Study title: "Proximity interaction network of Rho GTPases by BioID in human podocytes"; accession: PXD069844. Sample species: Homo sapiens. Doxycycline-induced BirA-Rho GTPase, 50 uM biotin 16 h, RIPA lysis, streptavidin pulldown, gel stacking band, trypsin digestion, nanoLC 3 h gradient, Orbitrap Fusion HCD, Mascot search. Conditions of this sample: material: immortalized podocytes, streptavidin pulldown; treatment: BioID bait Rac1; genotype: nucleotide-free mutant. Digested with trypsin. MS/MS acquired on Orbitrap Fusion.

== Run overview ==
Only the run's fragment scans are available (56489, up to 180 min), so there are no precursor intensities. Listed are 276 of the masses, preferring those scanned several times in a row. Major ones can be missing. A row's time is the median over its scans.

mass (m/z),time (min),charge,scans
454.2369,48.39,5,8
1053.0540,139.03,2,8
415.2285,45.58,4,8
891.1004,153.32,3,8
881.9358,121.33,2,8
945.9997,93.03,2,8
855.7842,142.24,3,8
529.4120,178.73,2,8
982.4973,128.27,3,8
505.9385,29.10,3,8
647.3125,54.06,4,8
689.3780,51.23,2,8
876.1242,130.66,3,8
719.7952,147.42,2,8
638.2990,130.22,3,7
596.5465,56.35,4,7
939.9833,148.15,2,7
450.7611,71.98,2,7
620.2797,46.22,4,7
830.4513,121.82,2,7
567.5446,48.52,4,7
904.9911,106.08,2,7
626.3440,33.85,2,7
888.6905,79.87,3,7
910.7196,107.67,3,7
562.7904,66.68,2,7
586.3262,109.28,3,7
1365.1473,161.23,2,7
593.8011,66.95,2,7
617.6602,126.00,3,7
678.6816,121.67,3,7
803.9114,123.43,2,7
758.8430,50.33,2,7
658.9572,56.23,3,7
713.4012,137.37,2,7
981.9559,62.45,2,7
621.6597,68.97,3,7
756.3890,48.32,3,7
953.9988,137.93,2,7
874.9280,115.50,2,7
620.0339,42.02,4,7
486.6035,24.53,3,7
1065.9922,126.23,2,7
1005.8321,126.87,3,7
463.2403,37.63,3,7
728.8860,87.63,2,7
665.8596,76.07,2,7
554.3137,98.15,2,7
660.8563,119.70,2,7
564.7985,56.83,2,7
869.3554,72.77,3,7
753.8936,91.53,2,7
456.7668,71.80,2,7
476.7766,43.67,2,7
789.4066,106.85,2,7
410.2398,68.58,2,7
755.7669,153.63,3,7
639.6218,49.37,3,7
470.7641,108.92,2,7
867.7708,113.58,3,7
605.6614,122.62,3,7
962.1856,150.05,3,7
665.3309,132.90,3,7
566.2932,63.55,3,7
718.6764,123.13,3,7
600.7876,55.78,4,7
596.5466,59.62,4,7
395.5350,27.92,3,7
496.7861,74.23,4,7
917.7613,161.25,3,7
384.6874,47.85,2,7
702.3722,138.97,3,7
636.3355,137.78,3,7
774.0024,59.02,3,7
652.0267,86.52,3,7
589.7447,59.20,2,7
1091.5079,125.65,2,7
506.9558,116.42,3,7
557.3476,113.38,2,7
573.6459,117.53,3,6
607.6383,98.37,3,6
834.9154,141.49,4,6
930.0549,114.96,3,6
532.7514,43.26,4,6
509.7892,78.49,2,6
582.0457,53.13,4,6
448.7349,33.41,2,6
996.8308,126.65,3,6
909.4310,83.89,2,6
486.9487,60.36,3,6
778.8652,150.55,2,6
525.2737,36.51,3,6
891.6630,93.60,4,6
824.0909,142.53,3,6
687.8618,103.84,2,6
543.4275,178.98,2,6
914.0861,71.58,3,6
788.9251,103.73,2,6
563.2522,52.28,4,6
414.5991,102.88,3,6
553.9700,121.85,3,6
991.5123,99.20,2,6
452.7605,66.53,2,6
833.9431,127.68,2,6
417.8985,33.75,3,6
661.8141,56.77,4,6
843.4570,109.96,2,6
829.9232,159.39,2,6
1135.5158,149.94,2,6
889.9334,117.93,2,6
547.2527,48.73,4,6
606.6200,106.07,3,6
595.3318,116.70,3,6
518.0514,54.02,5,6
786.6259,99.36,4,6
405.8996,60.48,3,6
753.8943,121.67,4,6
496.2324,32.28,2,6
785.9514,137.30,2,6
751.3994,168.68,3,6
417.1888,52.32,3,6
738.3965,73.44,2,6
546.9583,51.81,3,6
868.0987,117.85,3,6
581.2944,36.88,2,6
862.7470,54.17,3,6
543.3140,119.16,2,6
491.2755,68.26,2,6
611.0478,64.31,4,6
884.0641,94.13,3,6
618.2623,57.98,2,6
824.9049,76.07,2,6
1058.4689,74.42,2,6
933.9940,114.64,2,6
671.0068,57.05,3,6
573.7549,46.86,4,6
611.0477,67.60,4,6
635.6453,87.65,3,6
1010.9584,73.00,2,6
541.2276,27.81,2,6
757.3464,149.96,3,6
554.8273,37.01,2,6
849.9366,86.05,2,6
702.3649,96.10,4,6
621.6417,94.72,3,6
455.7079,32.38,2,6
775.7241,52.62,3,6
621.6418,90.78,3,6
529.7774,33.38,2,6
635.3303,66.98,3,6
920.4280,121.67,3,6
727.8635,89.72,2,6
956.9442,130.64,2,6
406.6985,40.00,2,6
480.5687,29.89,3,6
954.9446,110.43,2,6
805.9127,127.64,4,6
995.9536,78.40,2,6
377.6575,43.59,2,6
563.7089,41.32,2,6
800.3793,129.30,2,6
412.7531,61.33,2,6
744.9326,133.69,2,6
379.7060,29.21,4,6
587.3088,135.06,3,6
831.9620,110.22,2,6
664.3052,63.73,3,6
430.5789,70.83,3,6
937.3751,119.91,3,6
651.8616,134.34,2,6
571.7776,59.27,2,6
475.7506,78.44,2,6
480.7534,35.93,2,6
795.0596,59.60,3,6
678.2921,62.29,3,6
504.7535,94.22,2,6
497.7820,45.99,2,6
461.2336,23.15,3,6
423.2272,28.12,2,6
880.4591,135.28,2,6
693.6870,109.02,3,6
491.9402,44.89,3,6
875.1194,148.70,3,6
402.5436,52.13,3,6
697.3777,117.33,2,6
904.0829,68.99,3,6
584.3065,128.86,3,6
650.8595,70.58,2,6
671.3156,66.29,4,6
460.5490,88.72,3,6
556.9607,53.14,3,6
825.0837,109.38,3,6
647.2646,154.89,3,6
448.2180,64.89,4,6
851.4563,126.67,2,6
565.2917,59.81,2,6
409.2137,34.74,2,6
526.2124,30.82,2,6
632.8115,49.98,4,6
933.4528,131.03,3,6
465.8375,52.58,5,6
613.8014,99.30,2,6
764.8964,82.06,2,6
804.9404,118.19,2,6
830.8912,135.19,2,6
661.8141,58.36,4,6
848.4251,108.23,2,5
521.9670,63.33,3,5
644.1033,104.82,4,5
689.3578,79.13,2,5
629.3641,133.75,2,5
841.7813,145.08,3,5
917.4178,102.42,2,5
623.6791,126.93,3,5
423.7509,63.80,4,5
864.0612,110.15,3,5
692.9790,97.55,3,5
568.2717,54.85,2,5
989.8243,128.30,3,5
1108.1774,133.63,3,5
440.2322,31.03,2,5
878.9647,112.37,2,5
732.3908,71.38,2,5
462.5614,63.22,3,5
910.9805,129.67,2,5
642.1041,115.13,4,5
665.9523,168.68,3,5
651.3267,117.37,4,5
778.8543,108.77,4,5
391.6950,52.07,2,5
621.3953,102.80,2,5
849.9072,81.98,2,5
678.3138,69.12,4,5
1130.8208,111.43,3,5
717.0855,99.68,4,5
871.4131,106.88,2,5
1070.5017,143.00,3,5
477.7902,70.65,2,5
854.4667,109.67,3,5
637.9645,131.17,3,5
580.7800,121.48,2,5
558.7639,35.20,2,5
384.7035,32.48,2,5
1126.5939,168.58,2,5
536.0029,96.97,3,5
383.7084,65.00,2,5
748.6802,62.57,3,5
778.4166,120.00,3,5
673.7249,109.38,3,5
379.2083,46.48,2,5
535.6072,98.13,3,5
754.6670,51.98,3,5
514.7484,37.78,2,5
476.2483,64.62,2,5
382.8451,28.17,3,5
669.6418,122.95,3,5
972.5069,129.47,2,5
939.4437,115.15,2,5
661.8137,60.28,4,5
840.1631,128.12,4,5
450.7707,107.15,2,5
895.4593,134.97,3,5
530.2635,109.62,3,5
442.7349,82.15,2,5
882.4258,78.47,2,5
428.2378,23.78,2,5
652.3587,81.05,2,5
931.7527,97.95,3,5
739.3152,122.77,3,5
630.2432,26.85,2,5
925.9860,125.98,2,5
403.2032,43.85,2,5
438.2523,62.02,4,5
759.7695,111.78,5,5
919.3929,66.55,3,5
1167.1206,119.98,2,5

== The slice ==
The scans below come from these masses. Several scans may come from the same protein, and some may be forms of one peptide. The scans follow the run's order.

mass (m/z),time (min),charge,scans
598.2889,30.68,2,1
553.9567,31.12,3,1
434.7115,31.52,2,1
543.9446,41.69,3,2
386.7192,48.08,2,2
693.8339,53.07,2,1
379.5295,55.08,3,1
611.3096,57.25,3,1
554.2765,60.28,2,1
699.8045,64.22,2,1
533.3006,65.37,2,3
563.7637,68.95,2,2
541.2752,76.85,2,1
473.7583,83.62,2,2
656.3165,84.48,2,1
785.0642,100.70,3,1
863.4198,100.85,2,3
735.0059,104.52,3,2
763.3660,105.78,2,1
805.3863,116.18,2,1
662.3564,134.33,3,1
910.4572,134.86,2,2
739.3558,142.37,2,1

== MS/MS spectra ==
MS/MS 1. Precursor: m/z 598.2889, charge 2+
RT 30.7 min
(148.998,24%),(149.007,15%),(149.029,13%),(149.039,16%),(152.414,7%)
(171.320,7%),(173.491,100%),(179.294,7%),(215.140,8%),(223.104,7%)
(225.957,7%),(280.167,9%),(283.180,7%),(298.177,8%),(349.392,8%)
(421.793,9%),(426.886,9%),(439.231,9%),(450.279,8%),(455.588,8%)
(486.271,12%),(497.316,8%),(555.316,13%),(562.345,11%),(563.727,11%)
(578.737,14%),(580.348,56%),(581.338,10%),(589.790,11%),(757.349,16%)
Peak identities:
| m/z | ion |
|---|---|
| 439.231 | y(3) +YTR |
| 757.349 | b(6) |
| 215.140 | a(2) |
Possible sequences:
- LEQDRDYTR (toss-up, 60%)
Protein: Serine/threonine-protein kinase 10 (STK10, O94804), if the peptide is right

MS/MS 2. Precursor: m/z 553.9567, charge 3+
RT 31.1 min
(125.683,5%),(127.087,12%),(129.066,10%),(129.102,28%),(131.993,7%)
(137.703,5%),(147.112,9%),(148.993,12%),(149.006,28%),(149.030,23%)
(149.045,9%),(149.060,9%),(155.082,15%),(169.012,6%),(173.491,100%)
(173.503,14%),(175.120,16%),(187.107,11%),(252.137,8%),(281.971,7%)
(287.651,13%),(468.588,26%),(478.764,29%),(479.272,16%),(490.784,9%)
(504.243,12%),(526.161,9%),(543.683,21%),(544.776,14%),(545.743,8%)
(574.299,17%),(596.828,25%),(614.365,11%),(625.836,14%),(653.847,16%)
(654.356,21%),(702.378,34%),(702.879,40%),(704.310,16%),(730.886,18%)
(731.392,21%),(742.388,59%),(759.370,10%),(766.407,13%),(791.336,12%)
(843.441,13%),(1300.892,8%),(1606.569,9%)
Peak identities:
| m/z | ion |
|---|---|
| 175.120 | y(1) +R |
| 574.299 | y(5) |
| 287.651 | y(5)++ |
| 742.388 | y(7) +PA |
| 596.828 | y(11)++ |
| 653.847 | y(13)++ +GG |
| 702.378 | y(14)++ +P |
| 730.886 | y(15)++ +G |
| 766.407 | y(16)++ +A |
| 129.066 | b(2) +AG |
| 252.137 | int GPP |
| 702.879 | y(14)++ isotope |
| 731.392 | y(15)++ isotope |
Possible sequences:
- AGAGPGGPPQKPAPSSQR (very likely, 90%)
Protein: U3 small nucleolar RNA-associated protein 18 homolog (UTP18, Q9Y5J1)

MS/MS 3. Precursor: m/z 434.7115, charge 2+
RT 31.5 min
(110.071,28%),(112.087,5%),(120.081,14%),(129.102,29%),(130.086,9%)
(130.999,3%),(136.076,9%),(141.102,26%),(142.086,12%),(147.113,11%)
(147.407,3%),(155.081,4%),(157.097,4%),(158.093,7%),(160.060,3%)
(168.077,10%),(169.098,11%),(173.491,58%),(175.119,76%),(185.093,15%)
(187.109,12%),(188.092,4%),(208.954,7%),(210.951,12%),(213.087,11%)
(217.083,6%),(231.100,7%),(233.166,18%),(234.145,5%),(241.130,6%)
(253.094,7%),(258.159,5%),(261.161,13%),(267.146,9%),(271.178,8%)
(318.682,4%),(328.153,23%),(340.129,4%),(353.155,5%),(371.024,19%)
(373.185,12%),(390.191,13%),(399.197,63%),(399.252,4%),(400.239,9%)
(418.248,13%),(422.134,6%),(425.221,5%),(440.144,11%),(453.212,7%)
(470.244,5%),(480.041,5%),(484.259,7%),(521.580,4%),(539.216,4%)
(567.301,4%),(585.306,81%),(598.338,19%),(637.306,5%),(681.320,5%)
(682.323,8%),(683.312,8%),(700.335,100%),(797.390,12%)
Peak identities:
| m/z | ion |
|---|---|
| 231.100 | y(2) +PD |
| 328.153 | y(3) +P |
| 484.259 | y(4) +R |
| 585.306 | y(5) +T |
| 700.335 | y(6) +D |
| 797.390 | y(7) +P |
| 399.197 | y(7)++ |
| 169.098 | b(2) +AP |
| 213.087 | y(2)-H2O |
| 567.301 | y(5)-H2O |
| 682.323 | y(6)-H2O |
| 683.312 | y(6)-NH3 |
| 390.191 | y(7)-H2O++ |
| 141.102 | a(2) |
| 373.185 | int DTR |
| 470.244 | int PDTR |
| 112.087 | R-NH3 immonium |
Possible sequences:
- APDTRPPD (near certain, 99%)
Protein: Transmembrane protein 51 (TMEM51, Q9NW97)

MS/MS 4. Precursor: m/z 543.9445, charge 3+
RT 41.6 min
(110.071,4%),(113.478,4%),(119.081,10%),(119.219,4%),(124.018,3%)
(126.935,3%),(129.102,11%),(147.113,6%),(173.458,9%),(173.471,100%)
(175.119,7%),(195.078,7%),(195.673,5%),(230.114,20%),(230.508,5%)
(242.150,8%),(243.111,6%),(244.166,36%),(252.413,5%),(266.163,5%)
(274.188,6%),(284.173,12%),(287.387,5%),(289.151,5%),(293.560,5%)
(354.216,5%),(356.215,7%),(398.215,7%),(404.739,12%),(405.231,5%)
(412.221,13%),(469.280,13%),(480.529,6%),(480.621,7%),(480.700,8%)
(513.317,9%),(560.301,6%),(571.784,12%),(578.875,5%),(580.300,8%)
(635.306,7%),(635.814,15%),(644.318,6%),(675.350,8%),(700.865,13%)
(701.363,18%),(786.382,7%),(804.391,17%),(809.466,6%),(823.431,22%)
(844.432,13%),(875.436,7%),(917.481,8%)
Peak identities:
| m/z | ion |
|---|---|
| 175.119 | y(1) +R |
| 675.350 | y(5) |
| 804.391 | y(6) +E |
| 917.481 | y(7) +I |
| 580.300 | y(9)++ +QN |
| 644.318 | y(10)++ +Q |
| 700.865 | y(11)++ +L |
| 230.114 | b(2) +TQ |
| 786.382 | y(6)-H2O |
| 571.784 | y(9)-NH3++ |
| 635.306 | y(10)-H2O++ |
| 635.814 | y(10)-NH3++ |
| 701.363 | y(11)++ isotope |
Possible sequences:
- TQLQQNIEENKER (near certain, 99%)
Protein: Neurabin-1 (PPP1R9A, Q9ULJ8)

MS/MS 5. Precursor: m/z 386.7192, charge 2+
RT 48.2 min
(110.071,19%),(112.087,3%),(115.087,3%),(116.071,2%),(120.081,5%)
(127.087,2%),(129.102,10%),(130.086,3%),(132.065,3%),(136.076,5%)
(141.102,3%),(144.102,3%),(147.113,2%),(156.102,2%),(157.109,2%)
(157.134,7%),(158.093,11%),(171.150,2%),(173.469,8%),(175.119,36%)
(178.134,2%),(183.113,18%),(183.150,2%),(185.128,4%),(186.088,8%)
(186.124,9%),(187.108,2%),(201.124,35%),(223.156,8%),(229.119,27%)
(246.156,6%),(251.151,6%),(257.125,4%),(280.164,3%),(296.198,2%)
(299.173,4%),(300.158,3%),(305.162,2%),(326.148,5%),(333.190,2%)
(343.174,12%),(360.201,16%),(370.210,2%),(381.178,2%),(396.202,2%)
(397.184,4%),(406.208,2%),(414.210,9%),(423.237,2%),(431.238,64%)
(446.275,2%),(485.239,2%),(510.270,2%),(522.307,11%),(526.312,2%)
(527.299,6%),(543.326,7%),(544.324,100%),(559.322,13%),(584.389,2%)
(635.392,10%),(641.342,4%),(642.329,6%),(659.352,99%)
Peak identities:
| m/z | ion |
|---|---|
| 175.119 | y(1) +R |
| 246.156 | y(2) +A |
| 360.201 | y(3) +N |
| 431.238 | y(4) +A |
| 544.324 | y(5) +I |
| 659.352 | y(6) +D |
| 229.119 | b(2) +ID |
| 157.109 | y(1)-H2O |
| 158.093 | y(1)-NH3 |
| 343.174 | y(3)-NH3 |
| 414.210 | y(4)-NH3 |
| 527.299 | y(5)-NH3 |
| 641.342 | y(6)-H2O |
| 642.329 | y(6)-NH3 |
| 201.124 | a(2) |
| 157.134 | int IA-CO |
| 185.128 | int IA |
| 186.088 | int AN |
| 257.125 | int ANA |
| 299.173 | int IAN |
| 300.158 | int DIA |
| 370.210 | int IANA |
| 112.087 | R-NH3 immonium |
Possible sequences:
- IDIANAR (near certain, 99%)
Protein: Synaptosomal-associated protein 23 (SNAP23, O00161)

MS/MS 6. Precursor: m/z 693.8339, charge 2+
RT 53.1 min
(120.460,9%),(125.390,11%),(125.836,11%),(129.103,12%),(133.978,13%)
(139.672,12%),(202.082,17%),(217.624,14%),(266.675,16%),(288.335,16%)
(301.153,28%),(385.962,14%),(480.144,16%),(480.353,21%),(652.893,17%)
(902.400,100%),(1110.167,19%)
Peak identities:
| m/z | ion |
|---|---|
| 902.400 | y(9) |
| 202.082 | b(2) +SN |
| 301.153 | b(3) +V |
Possible sequences:
- SNVALPANSEDGGR (toss-up, 60%)
Protein: Ubiquitin carboxyl-terminal hydrolase 43 (USP43, Q70EL4), if the peptide is right

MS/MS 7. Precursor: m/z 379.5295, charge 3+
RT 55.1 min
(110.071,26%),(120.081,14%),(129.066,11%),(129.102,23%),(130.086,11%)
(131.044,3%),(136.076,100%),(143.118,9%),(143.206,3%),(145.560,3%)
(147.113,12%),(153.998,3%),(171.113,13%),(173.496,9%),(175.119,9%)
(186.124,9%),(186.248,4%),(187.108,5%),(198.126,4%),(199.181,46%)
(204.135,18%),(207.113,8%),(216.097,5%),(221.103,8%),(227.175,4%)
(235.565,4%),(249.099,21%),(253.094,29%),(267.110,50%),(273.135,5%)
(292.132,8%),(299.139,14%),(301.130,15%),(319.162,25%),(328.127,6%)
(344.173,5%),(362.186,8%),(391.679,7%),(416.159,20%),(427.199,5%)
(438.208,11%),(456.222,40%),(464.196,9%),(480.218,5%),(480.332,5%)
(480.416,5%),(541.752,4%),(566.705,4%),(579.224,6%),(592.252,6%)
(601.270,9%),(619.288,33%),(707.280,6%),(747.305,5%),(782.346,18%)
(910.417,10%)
Peak identities:
| m/z | ion |
|---|---|
| 147.113 | y(1) +K |
| 204.135 | y(2) +G |
| 319.162 | y(3) +D |
| 456.222 | y(4) +H |
| 619.288 | y(5) +Y |
| 782.346 | y(6) +Y |
| 391.679 | y(6)++ |
| 427.199 | y(7)++ +A |
| 910.417 | y(8) +G |
| 227.175 | b(2) +LL |
| 129.102 | y(1)-H2O |
| 130.086 | y(1)-NH3 |
| 186.124 | y(2)-H2O |
| 187.108 | y(2)-NH3 |
| 438.208 | y(4)-H2O |
| 601.270 | y(5)-H2O |
| 199.181 | a(2) |
| 129.066 | int GA |
| 143.118 | int LG-CO |
| 171.113 | int LG |
| 253.094 | int HD |
| 273.135 | int YH-CO |
| 292.132 | int GAY |
| 301.130 | int YH |
| 416.159 | int YHD |
| 464.196 | int YYH |
| 579.224 | int YYHD |
| 110.071 | H immonium |
| 136.076 | Y immonium |
Possible sequences:
- LLGAYYHDGK (near certain, 99%)
Protein: Serine/threonine-protein kinase 10 (STK10, O94804)

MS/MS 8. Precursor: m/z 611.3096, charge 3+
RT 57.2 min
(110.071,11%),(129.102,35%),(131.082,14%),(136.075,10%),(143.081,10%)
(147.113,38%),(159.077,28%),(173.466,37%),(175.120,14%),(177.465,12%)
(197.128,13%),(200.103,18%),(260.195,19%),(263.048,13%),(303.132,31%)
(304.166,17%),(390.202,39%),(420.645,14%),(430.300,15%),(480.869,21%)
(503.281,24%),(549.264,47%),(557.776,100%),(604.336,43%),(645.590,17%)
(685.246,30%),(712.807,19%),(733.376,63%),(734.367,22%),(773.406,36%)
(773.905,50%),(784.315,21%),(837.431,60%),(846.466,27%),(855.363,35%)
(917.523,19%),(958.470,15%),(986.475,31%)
Peak identities:
| m/z | ion |
|---|---|
| 147.113 | y(1) +K |
| 390.202 | y(4) +GGE |
| 503.281 | y(5) +L |
| 604.336 | y(6) +T |
| 733.376 | y(7) +E |
| 846.466 | y(8) +L |
| 773.406 | y(15)++ |
| 837.431 | y(16)++ +Q |
| 159.077 | b(2) +AS |
| 986.475 | b(10) |
| 129.102 | y(1)-H2O |
| 131.082 | a(2) |
| 303.132 | int SQS |
| 773.905 | y(15)++ isotope |
Possible sequences:
- ASQSRPNSSALETLGGEK (very likely, 90%)
Protein: Serine/threonine-protein kinase 10 (STK10, O94804)

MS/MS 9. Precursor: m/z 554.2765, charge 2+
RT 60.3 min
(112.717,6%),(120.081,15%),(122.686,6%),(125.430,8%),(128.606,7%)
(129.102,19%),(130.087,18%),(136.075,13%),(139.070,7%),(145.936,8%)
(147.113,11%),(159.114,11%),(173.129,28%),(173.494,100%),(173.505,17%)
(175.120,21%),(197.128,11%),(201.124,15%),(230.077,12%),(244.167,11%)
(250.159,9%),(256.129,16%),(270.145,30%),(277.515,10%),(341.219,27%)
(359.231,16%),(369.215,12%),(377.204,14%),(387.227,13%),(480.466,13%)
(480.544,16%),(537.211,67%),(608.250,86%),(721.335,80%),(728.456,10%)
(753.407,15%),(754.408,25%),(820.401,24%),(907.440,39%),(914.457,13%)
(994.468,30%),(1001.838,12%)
Peak identities:
| m/z | ion |
|---|---|
| 175.120 | y(1) +R |
| 537.211 | y(5) |
| 608.250 | y(6) +A |
| 721.335 | y(7) +L |
| 820.401 | y(8) +V |
| 907.440 | y(9) +S |
| 994.468 | y(10) +S |
| 201.124 | b(2) +IS |
| 387.227 | b(4) +SV |
| 270.145 | b(3)-H2O |
| 369.215 | b(4)-H2O |
| 754.408 | b(9)-H2O |
| 173.129 | a(2) |
| 359.231 | a(4) |
| 341.219 | int VLAG |
Possible sequences:
- ISSVLAGGSC[Carboxymethyl]R (near certain, 99%)
Protein: Keratin, type I cytoskeletal 14 (KRT14, P02533) (or a close relative), a common contaminant

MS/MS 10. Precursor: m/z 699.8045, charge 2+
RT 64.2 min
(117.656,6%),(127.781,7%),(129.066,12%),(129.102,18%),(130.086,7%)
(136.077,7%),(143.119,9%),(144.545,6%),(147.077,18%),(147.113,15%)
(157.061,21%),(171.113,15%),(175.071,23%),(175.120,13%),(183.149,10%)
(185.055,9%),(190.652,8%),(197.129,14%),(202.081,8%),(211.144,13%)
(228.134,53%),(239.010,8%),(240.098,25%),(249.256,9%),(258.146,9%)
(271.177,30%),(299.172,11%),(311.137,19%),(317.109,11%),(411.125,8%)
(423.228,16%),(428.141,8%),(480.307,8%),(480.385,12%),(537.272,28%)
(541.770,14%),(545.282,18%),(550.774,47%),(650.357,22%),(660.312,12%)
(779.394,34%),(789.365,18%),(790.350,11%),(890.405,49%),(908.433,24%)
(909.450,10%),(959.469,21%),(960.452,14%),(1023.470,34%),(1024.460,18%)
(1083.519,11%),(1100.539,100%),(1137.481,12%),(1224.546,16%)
Peak identities:
| m/z | ion |
|---|---|
| 147.113 | y(1) +K |
| 423.228 | y(3) +FE |
| 537.272 | y(4) +N |
| 650.357 | y(5) +L |
| 779.394 | y(6) +E |
| 908.433 | y(7) +E |
| 1023.470 | y(8) +D |
| 1224.546 | y(10) +SN |
| 175.071 | b(2) +SS |
| 129.102 | y(1)-H2O |
| 130.086 | y(1)-NH3 |
| 258.146 | y(2)-H2O |
| 157.061 | b(2)-H2O |
| 147.077 | a(2) |
| 317.109 | int SND |
Possible sequences:
- SSSNDEELNFEK (near certain, 99%)
Protein: SH2/SH3 adapter protein NCK1 (NCK1, P16333)

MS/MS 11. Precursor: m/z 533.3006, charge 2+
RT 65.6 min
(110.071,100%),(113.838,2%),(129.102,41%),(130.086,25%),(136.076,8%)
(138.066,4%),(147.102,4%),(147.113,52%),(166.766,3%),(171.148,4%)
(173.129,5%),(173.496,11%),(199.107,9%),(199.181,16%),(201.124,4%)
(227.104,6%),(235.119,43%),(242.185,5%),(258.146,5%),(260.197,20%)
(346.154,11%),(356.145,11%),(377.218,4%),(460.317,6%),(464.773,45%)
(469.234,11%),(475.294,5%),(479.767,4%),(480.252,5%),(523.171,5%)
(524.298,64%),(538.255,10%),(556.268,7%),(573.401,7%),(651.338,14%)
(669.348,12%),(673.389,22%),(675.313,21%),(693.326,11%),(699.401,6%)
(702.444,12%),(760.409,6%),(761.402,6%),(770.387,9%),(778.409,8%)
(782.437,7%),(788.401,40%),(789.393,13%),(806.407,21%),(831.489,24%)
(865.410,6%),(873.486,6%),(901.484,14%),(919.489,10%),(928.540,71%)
Peak identities:
| m/z | ion |
|---|---|
| 147.113 | y(1) +K |
| 260.197 | y(2) +L |
| 460.317 | y(4) +SL |
| 573.401 | y(5) +L |
| 702.444 | y(6) +E |
| 831.489 | y(7) +E |
| 928.540 | y(8) +P |
| 464.773 | y(8)++ |
| 235.119 | b(2) +HP |
| 693.326 | b(6) |
| 806.407 | b(7) +L |
| 919.489 | b(8) +L |
| 129.102 | y(1)-H2O |
| 130.086 | y(1)-NH3 |
| 346.154 | b(3)-H2O |
| 675.313 | b(6)-H2O |
| 788.401 | b(7)-H2O |
| 901.484 | b(8)-H2O |
| 778.409 | a(7) |
| 524.298 | precursor-H2O++ |
| 173.129 | int LS-CO |
| 199.107 | int PE-CO |
| 201.124 | int LS |
| 227.104 | int PE |
| 356.145 | int PEE |
| 469.234 | int PEEL |
| 556.268 | int PEELS |
| 669.348 | int PEELSL |
| 110.071 | H immonium |
Possible sequences:
- HPEELSLLK (near certain, 99%)
Protein: Fermitin family homolog 2 (FERMT2, Q96AC1)

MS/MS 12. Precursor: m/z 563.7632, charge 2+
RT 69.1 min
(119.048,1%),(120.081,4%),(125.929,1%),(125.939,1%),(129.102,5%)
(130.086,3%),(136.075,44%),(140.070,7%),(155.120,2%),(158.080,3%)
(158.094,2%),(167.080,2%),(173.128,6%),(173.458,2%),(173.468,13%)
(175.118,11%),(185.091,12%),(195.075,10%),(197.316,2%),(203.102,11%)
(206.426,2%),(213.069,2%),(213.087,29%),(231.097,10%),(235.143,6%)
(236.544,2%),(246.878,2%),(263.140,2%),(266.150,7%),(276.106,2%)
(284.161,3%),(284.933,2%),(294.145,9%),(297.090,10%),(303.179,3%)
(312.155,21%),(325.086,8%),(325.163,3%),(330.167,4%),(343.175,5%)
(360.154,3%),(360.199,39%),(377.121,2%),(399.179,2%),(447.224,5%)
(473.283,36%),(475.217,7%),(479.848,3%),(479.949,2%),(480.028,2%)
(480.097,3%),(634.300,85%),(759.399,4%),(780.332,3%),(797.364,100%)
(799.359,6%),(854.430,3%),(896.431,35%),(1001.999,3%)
Peak identities:
| m/z | ion |
|---|---|
| 175.118 | y(1) +R |
| 303.179 | y(2) +Q |
| 360.199 | y(3) +G |
| 473.283 | y(4) +I |
| 634.300 | y(5) +C[Carboxymethyl] |
| 797.364 | y(6) +Y |
| 399.179 | y(6)++ |
| 896.431 | y(7) +V |
| 231.097 | b(2) +ET |
| 330.167 | b(3) +V |
| 158.094 | y(1)-NH3 |
| 343.175 | y(3)-NH3 |
| 780.332 | y(6)-NH3 |
| 213.087 | b(2)-H2O |
| 312.155 | b(3)-H2O |
| 475.217 | b(4)-H2O |
| 203.102 | a(2) |
| 235.143 | int VY-CO |
| 263.140 | int VY |
| 297.090 | int YC[Carboxymethyl]-CO |
| 325.086 | int YC[Carboxymethyl] |
| 136.075 | Y immonium |
Possible sequences:
- ETVYC[Carboxymethyl]IGQR (near certain, 99%)
Protein: SH2/SH3 adapter protein NCK1 (NCK1, P16333)

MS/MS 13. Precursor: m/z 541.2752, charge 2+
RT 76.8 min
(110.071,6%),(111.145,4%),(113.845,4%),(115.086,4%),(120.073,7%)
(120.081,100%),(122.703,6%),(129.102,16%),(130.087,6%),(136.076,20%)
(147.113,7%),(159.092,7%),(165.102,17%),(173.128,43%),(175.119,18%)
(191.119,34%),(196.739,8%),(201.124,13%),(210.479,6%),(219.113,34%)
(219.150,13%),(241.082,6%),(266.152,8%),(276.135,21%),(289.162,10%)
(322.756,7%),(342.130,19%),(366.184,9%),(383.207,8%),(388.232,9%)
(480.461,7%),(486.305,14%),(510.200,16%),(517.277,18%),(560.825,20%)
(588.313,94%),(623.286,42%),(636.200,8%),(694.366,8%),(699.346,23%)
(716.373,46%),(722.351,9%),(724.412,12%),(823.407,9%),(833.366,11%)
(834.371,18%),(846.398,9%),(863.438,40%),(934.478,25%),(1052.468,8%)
Peak identities:
| m/z | ion |
|---|---|
| 175.119 | y(1) +R |
| 289.162 | y(2) +N |
| 388.232 | y(3) +V |
| 517.277 | y(4) +E |
| 588.313 | y(5) +A |
| 716.373 | y(6) +Q |
| 863.438 | y(7) +F |
| 934.478 | y(8) +A |
| 219.113 | b(2) +FA |
| 366.184 | b(3) +F |
| 699.346 | y(6)-NH3 |
| 846.398 | y(7)-NH3 |
| 191.119 | a(2) |
| 276.135 | int FQ |
| 120.081 | F immonium |
Possible sequences:
- FAFQAEVNR (near certain, 99%)
Protein: Endoplasmin (HSP90B1, P14625)

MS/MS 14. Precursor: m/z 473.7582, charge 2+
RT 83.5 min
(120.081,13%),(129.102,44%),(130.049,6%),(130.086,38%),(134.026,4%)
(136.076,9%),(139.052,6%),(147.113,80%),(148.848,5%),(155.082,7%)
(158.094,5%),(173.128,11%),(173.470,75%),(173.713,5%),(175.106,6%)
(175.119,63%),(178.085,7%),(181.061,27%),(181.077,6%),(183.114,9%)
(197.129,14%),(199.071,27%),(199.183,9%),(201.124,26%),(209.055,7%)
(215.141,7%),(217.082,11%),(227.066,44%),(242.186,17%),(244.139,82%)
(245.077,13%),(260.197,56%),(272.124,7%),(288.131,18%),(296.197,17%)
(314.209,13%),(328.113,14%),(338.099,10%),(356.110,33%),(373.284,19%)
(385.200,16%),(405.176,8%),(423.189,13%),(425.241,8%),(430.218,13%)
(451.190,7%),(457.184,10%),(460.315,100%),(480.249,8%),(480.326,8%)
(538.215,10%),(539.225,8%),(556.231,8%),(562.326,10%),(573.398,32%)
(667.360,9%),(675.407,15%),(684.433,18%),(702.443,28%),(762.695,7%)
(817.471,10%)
Peak identities:
| m/z | ion |
|---|---|
| 147.113 | y(1) +K |
| 260.197 | y(2) +I |
| 373.284 | y(3) +L |
| 460.315 | y(4) +S |
| 573.398 | y(5) +L |
| 702.443 | y(6) +E |
| 817.471 | y(7) +D |
| 245.077 | b(2) +ED |
| 129.102 | y(1)-H2O |
| 130.086 | y(1)-NH3 |
| 242.186 | y(2)-H2O |
| 684.433 | y(6)-H2O |
| 227.066 | b(2)-H2O |
| 356.110 | b(3)-H2O |
| 556.231 | b(5)-H2O |
| 217.082 | a(2) |
| 173.128 | int LS-CO |
| 183.114 | int LS-H2O |
| 201.124 | int LS |
| 296.197 | int LSL-H2O |
| 314.209 | int LSL |
Possible sequences:
- EDELSLIK (near certain, 99%)
Protein: SH2/SH3 adapter protein NCK1 (NCK1, P16333)

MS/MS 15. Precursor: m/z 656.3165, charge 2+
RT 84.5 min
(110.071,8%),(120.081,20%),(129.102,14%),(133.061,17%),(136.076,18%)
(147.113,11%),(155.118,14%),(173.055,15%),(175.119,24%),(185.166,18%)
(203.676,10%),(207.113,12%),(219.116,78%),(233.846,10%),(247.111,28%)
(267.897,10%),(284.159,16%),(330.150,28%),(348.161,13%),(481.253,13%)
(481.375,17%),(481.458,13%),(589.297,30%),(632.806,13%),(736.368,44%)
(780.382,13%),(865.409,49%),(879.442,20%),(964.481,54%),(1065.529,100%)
Peak identities:
| m/z | ion |
|---|---|
| 175.119 | y(1) +R |
| 589.297 | y(5) |
| 736.368 | y(6) +F |
| 865.409 | y(7) +E |
| 964.481 | y(8) +V |
| 1065.529 | y(9) +T |
| 247.111 | b(2) +M[Oxidation]V |
| 348.161 | b(3) +T |
| 284.159 | b(3)-CH4SO |
| 330.150 | b(3)-H2O |
| 219.116 | a(2) |
| 120.081 | F immonium |
Possible sequences:
- M[Oxidation]VTVEFADEVR (near certain, 99%)
Protein: Fermitin family homolog 2 (FERMT2, Q96AC1)

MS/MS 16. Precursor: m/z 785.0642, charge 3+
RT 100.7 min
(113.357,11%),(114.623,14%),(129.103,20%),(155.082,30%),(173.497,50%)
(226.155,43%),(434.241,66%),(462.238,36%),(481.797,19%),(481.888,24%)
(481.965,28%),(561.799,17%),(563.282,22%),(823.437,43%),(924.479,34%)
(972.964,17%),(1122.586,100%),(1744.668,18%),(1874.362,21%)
Peak identities:
| m/z | ion |
|---|---|
| 823.437 | y(9) |
| 924.479 | y(10) +T |
| 1122.586 | y(12) +PT |
| 561.799 | y(12)++ |
| 462.238 | b(5) |
| 563.282 | b(6) +T |
| 129.103 | y(1)-H2O |
| 434.241 | a(5) |
| 155.082 | int PG |
Possible sequences:
- [Gln->pyro-Glu]-QPGPVTNGQLQQPTTGAASGGYIK (toss-up, 60%)
Protein: Synaptosomal-associated protein 23 (SNAP23, O00161), if the peptide is right

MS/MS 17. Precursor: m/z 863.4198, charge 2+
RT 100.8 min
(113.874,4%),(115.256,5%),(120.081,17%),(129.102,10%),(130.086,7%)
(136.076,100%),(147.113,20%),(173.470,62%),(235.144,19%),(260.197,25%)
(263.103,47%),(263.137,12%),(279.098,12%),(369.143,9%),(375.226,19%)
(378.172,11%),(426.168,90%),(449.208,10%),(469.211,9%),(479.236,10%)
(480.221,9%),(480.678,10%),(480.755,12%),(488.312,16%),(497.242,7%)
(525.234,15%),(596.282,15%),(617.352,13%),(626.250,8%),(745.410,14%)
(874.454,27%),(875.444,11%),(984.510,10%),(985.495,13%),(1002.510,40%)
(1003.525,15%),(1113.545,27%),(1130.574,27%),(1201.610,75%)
Peak identities:
| m/z | ion |
|---|---|
| 147.113 | y(1) +K |
| 260.197 | y(2) +I |
| 375.226 | y(3) +D |
| 488.312 | y(4) +L |
| 617.352 | y(5) +E |
| 745.410 | y(6) +Q |
| 874.454 | y(7) +E |
| 1002.510 | y(8) +Q |
| 1130.574 | y(9) +Q |
| 1201.610 | y(10) +A |
| 263.103 | b(2) +FD |
| 426.168 | b(3) +Y |
| 525.234 | b(4) +V |
| 596.282 | b(5) +A |
| 129.102 | y(1)-H2O |
| 130.086 | y(1)-NH3 |
| 984.510 | y(8)-H2O |
| 985.495 | y(8)-NH3 |
| 1113.545 | y(9)-NH3 |
| 497.242 | a(4) |
| 279.098 | int DY |
| 120.081 | F immonium |
| 136.076 | Y immonium |
Possible sequences:
- FDYVAQQEQELDIK (near certain, 99%)
Protein: SH2/SH3 adapter protein NCK1 (NCK1, P16333)

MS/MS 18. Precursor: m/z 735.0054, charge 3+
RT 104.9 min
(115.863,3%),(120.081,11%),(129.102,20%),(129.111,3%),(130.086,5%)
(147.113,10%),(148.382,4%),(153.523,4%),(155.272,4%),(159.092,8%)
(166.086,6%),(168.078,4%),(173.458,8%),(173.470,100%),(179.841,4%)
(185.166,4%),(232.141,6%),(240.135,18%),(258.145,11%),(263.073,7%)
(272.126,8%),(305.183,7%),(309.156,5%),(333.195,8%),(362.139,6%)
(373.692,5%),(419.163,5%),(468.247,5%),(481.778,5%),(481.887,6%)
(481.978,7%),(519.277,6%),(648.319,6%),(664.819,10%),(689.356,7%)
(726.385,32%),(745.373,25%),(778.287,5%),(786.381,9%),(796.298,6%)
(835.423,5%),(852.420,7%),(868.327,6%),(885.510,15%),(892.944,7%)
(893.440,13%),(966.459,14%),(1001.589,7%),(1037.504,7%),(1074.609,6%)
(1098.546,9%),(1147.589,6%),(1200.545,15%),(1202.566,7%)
Peak identities:
| m/z | ion |
|---|---|
| 147.113 | y(1) +K |
| 333.195 | y(2) +W |
| 519.277 | y(3) +W |
| 648.319 | y(4) +E |
| 745.373 | y(5) +P |
| 1200.545 | y(9) |
| 664.819 | y(10)++ +K |
| 835.423 | y(13)++ +VIE |
| 892.944 | y(14)++ +D |
| 966.459 | y(15)++ +M[Oxidation] |
| 272.126 | b(3) +GDV |
| 419.163 | b(4) +M[Oxidation] |
| 129.102 | y(1)-H2O |
| 130.086 | y(1)-NH3 |
| 362.139 | int DVM[Oxidation] |
| 159.092 | W immonium |
| 893.440 | y(14)++ isotope |
Possible sequences:
- GDVM[Oxidation]DVIEKPENDPEWWK (near certain, 99%)
Protein: SH2/SH3 adapter protein NCK1 (NCK1, P16333)

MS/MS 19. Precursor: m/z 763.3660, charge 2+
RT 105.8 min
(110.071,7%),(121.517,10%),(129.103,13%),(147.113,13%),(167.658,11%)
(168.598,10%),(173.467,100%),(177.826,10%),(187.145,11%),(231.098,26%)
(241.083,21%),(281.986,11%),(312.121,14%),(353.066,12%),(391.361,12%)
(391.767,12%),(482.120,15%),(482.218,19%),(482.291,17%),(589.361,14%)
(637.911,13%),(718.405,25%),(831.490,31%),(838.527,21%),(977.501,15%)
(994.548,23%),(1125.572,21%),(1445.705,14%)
Peak identities:
| m/z | ion |
|---|---|
| 147.113 | y(1) +K |
| 589.361 | y(5) |
| 718.405 | y(6) +E |
| 831.490 | y(7) +L |
| 994.548 | y(8) +Y |
| 129.103 | y(1)-H2O |
| 241.083 | b(2)-H2O |
| 312.121 | b(3)-H2O |
| 231.098 | a(2) |
Possible sequences:
- EEASDYLELDTIK (very likely, 90%)
Protein: Endoplasmin (HSP90B1, P14625)

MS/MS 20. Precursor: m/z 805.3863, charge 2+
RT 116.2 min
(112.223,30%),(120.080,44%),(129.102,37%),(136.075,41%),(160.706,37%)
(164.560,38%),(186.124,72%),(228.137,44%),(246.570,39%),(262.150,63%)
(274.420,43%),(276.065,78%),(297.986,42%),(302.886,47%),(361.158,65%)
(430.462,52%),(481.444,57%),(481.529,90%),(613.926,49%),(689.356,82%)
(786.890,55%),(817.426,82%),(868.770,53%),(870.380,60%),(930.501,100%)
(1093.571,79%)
Peak identities:
| m/z | ion |
|---|---|
| 262.150 | y(2) +SR |
| 689.356 | y(6) |
| 817.426 | y(7) +Q |
| 930.501 | y(8) +L |
| 1093.571 | y(9) +Y |
| 276.065 | b(3) +C[Carboxymethyl]GG |
| 136.075 | Y immonium |
Possible sequences:
- C[Carboxymethyl]GGIQYLQNAIESR (very likely, 90%)
Protein: Unconventional myosin-VI (MYO6, Q9UM54)

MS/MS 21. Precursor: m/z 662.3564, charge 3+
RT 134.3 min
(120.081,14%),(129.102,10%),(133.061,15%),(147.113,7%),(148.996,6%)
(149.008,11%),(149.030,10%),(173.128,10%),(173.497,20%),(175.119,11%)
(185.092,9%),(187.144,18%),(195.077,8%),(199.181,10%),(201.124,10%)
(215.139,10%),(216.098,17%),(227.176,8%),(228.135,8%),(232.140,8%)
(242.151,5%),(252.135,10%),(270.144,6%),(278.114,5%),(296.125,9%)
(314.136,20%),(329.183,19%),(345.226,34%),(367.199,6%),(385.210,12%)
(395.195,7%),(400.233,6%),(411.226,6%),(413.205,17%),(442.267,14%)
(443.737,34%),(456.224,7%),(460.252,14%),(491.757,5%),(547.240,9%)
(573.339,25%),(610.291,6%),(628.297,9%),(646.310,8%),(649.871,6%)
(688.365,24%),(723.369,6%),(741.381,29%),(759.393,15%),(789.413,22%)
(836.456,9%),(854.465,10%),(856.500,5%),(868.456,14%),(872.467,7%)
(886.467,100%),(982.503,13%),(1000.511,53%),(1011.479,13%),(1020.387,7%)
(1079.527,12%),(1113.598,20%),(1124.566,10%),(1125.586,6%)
Peak identities:
| m/z | ion |
|---|---|
| 175.119 | y(1) +R |
| 232.140 | y(2) +G |
| 345.226 | y(3) +I |
| 460.252 | y(4) +D |
| 573.339 | y(5) +L |
| 688.365 | y(6) +D |
| 789.413 | y(7) +T |
| 886.467 | y(8) +P |
| 443.737 | y(8)++ |
| 1000.511 | y(9) +N |
| 1113.598 | y(10) +I |
| 646.310 | b(6) |
| 759.393 | b(7) +L |
| 872.467 | b(8) +L |
| 868.456 | y(8)-H2O |
| 982.503 | y(9)-H2O |
| 491.757 | y(9)-H2O++ |
| 314.136 | b(3)-H2O |
| 413.205 | b(4)-H2O |
| 628.297 | b(6)-H2O |
| 741.381 | b(7)-H2O |
| 854.465 | b(8)-H2O |
| 173.128 | int TV-CO |
| 199.181 | int LL-CO |
| 201.124 | int TV |
| 216.098 | int SQ |
| 227.176 | int LL |
| 228.135 | int IN |
| 242.151 | int QL |
| 329.183 | int SQL |
| 442.267 | int SQLL |
Possible sequences:
- ETTVSQLLINPTDLDIGR (near certain, 99%)
Protein: Kin of IRRE-like protein 1 (KIRREL1, Q96J84)

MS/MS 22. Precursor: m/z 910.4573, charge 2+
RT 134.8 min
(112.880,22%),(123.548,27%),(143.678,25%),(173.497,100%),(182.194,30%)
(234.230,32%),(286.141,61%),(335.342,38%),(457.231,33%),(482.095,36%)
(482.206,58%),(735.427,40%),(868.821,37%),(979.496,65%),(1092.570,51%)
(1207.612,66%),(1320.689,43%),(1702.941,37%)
Peak identities:
| m/z | ion |
|---|---|
| 735.427 | y(6) |
| 979.496 | y(8) +DE |
| 1092.570 | y(9) +L |
| 1207.612 | y(10) +D |
| 1320.689 | y(11) +L |
| 286.141 | b(3) +EGV |
| 457.231 | int DLDL |
Possible sequences:
- EGVVDLDLDELNVYAR (very likely, 90%)
Protein: Nucleotidyltransferase MB21D2 (MB21D2, Q8IYB1)

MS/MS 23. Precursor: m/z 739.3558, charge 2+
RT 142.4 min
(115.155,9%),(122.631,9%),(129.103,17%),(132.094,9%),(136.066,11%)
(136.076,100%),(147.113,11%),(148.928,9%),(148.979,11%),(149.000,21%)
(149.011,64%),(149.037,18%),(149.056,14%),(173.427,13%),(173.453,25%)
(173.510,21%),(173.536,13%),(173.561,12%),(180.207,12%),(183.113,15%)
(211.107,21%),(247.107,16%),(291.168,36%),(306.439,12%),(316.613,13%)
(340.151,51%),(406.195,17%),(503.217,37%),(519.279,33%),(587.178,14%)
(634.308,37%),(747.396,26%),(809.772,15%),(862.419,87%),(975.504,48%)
Peak identities:
| m/z | ion |
|---|---|
| 147.113 | y(1) +K |
| 291.168 | y(3) +SG |
| 406.195 | y(4) +D |
| 519.279 | y(5) +L |
| 634.308 | y(6) +D |
| 747.396 | y(7) +L |
| 862.419 | y(8) +D |
| 975.504 | y(9) +L |
| 211.107 | b(2) +[Gln->pyro-Glu]-QV |
| 340.151 | b(3) +E |
| 503.217 | b(4) +Y |
| 129.103 | y(1)-H2O |
| 183.113 | a(2) |
| 136.076 | Y immonium |
Possible sequences:
- [Gln->pyro-Glu]-QVEYLDLDLDSGK (near certain, 99%)
Protein: GRB2-associated-binding protein 1 (GAB1, Q13480)

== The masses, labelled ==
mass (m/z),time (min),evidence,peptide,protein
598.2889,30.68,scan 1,LEQDRDYTR (uncertain),"STK10, if the peptide is right"
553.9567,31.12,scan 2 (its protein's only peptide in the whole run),AGAGPGGPPQKPAPSSQR,UTP18 (rests on one peptide)
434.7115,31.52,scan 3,APDTRPPD,TMEM51
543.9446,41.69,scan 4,TQLQQNIEENKER,PPP1R9A
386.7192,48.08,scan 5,IDIANAR,SNAP23
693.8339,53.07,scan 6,SNVALPANSEDGGR (uncertain),"USP43, if the peptide is right"
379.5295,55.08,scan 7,LLGAYYHDGK,STK10
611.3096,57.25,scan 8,ASQSRPNSSALETLGGEK,STK10
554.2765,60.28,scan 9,ISSVLAGGSC[Carboxymethyl]R,"KRT14 (or a close relative), a contaminant"
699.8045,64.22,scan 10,SSSNDEELNFEK,NCK1
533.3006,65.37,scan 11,HPEELSLLK,FERMT2
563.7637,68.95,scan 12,ETVYC[Carboxymethyl]IGQR,NCK1
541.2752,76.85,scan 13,FAFQAEVNR,HSP90B1
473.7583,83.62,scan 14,EDELSLIK,NCK1
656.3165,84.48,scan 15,M[Oxidation]VTVEFADEVR,FERMT2
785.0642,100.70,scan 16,[Gln->pyro-Glu]-QPGPVTNGQLQQPTTGAASGGYIK (uncertain),"SNAP23, if the peptide is right"
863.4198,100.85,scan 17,FDYVAQQEQELDIK,NCK1
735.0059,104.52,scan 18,GDVM[Oxidation]DVIEKPENDPEWWK,NCK1
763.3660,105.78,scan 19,EEASDYLELDTIK,HSP90B1
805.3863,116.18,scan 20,C[Carboxymethyl]GGIQYLQNAIESR,MYO6
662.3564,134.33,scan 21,ETTVSQLLINPTDLDIGR,KIRREL1
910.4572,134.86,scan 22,EGVVDLDLDELNVYAR,MB21D2
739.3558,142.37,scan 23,[Gln->pyro-Glu]-QVEYLDLDLDSGK,GAB1

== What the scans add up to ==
- Scans 7 and 8: 2 peptides of Serine/threonine-protein kinase 10 (STK10, O94804). These scans cover residues 96-105 and 447-464 of its 968 residues. Scan 1 may belong here too.
- Scans 10, 12, 14, 17 and 18: 5 peptides of SH2/SH3 adapter protein NCK1 (NCK1, P16333). These scans cover residues 11-24, 122-129, 202-231 and 336-344 of its 377 residues.
- Scans 11 and 15: 2 peptides of Fermitin family homolog 2 (FERMT2, Q96AC1). These scans cover residues 134-142 and 623-633 of its 680 residues.
- Scans 13 and 19: 2 peptides of Endoplasmin (HSP90B1, P14625). These scans cover residues 76-84 and 253-265 of its 803 residues.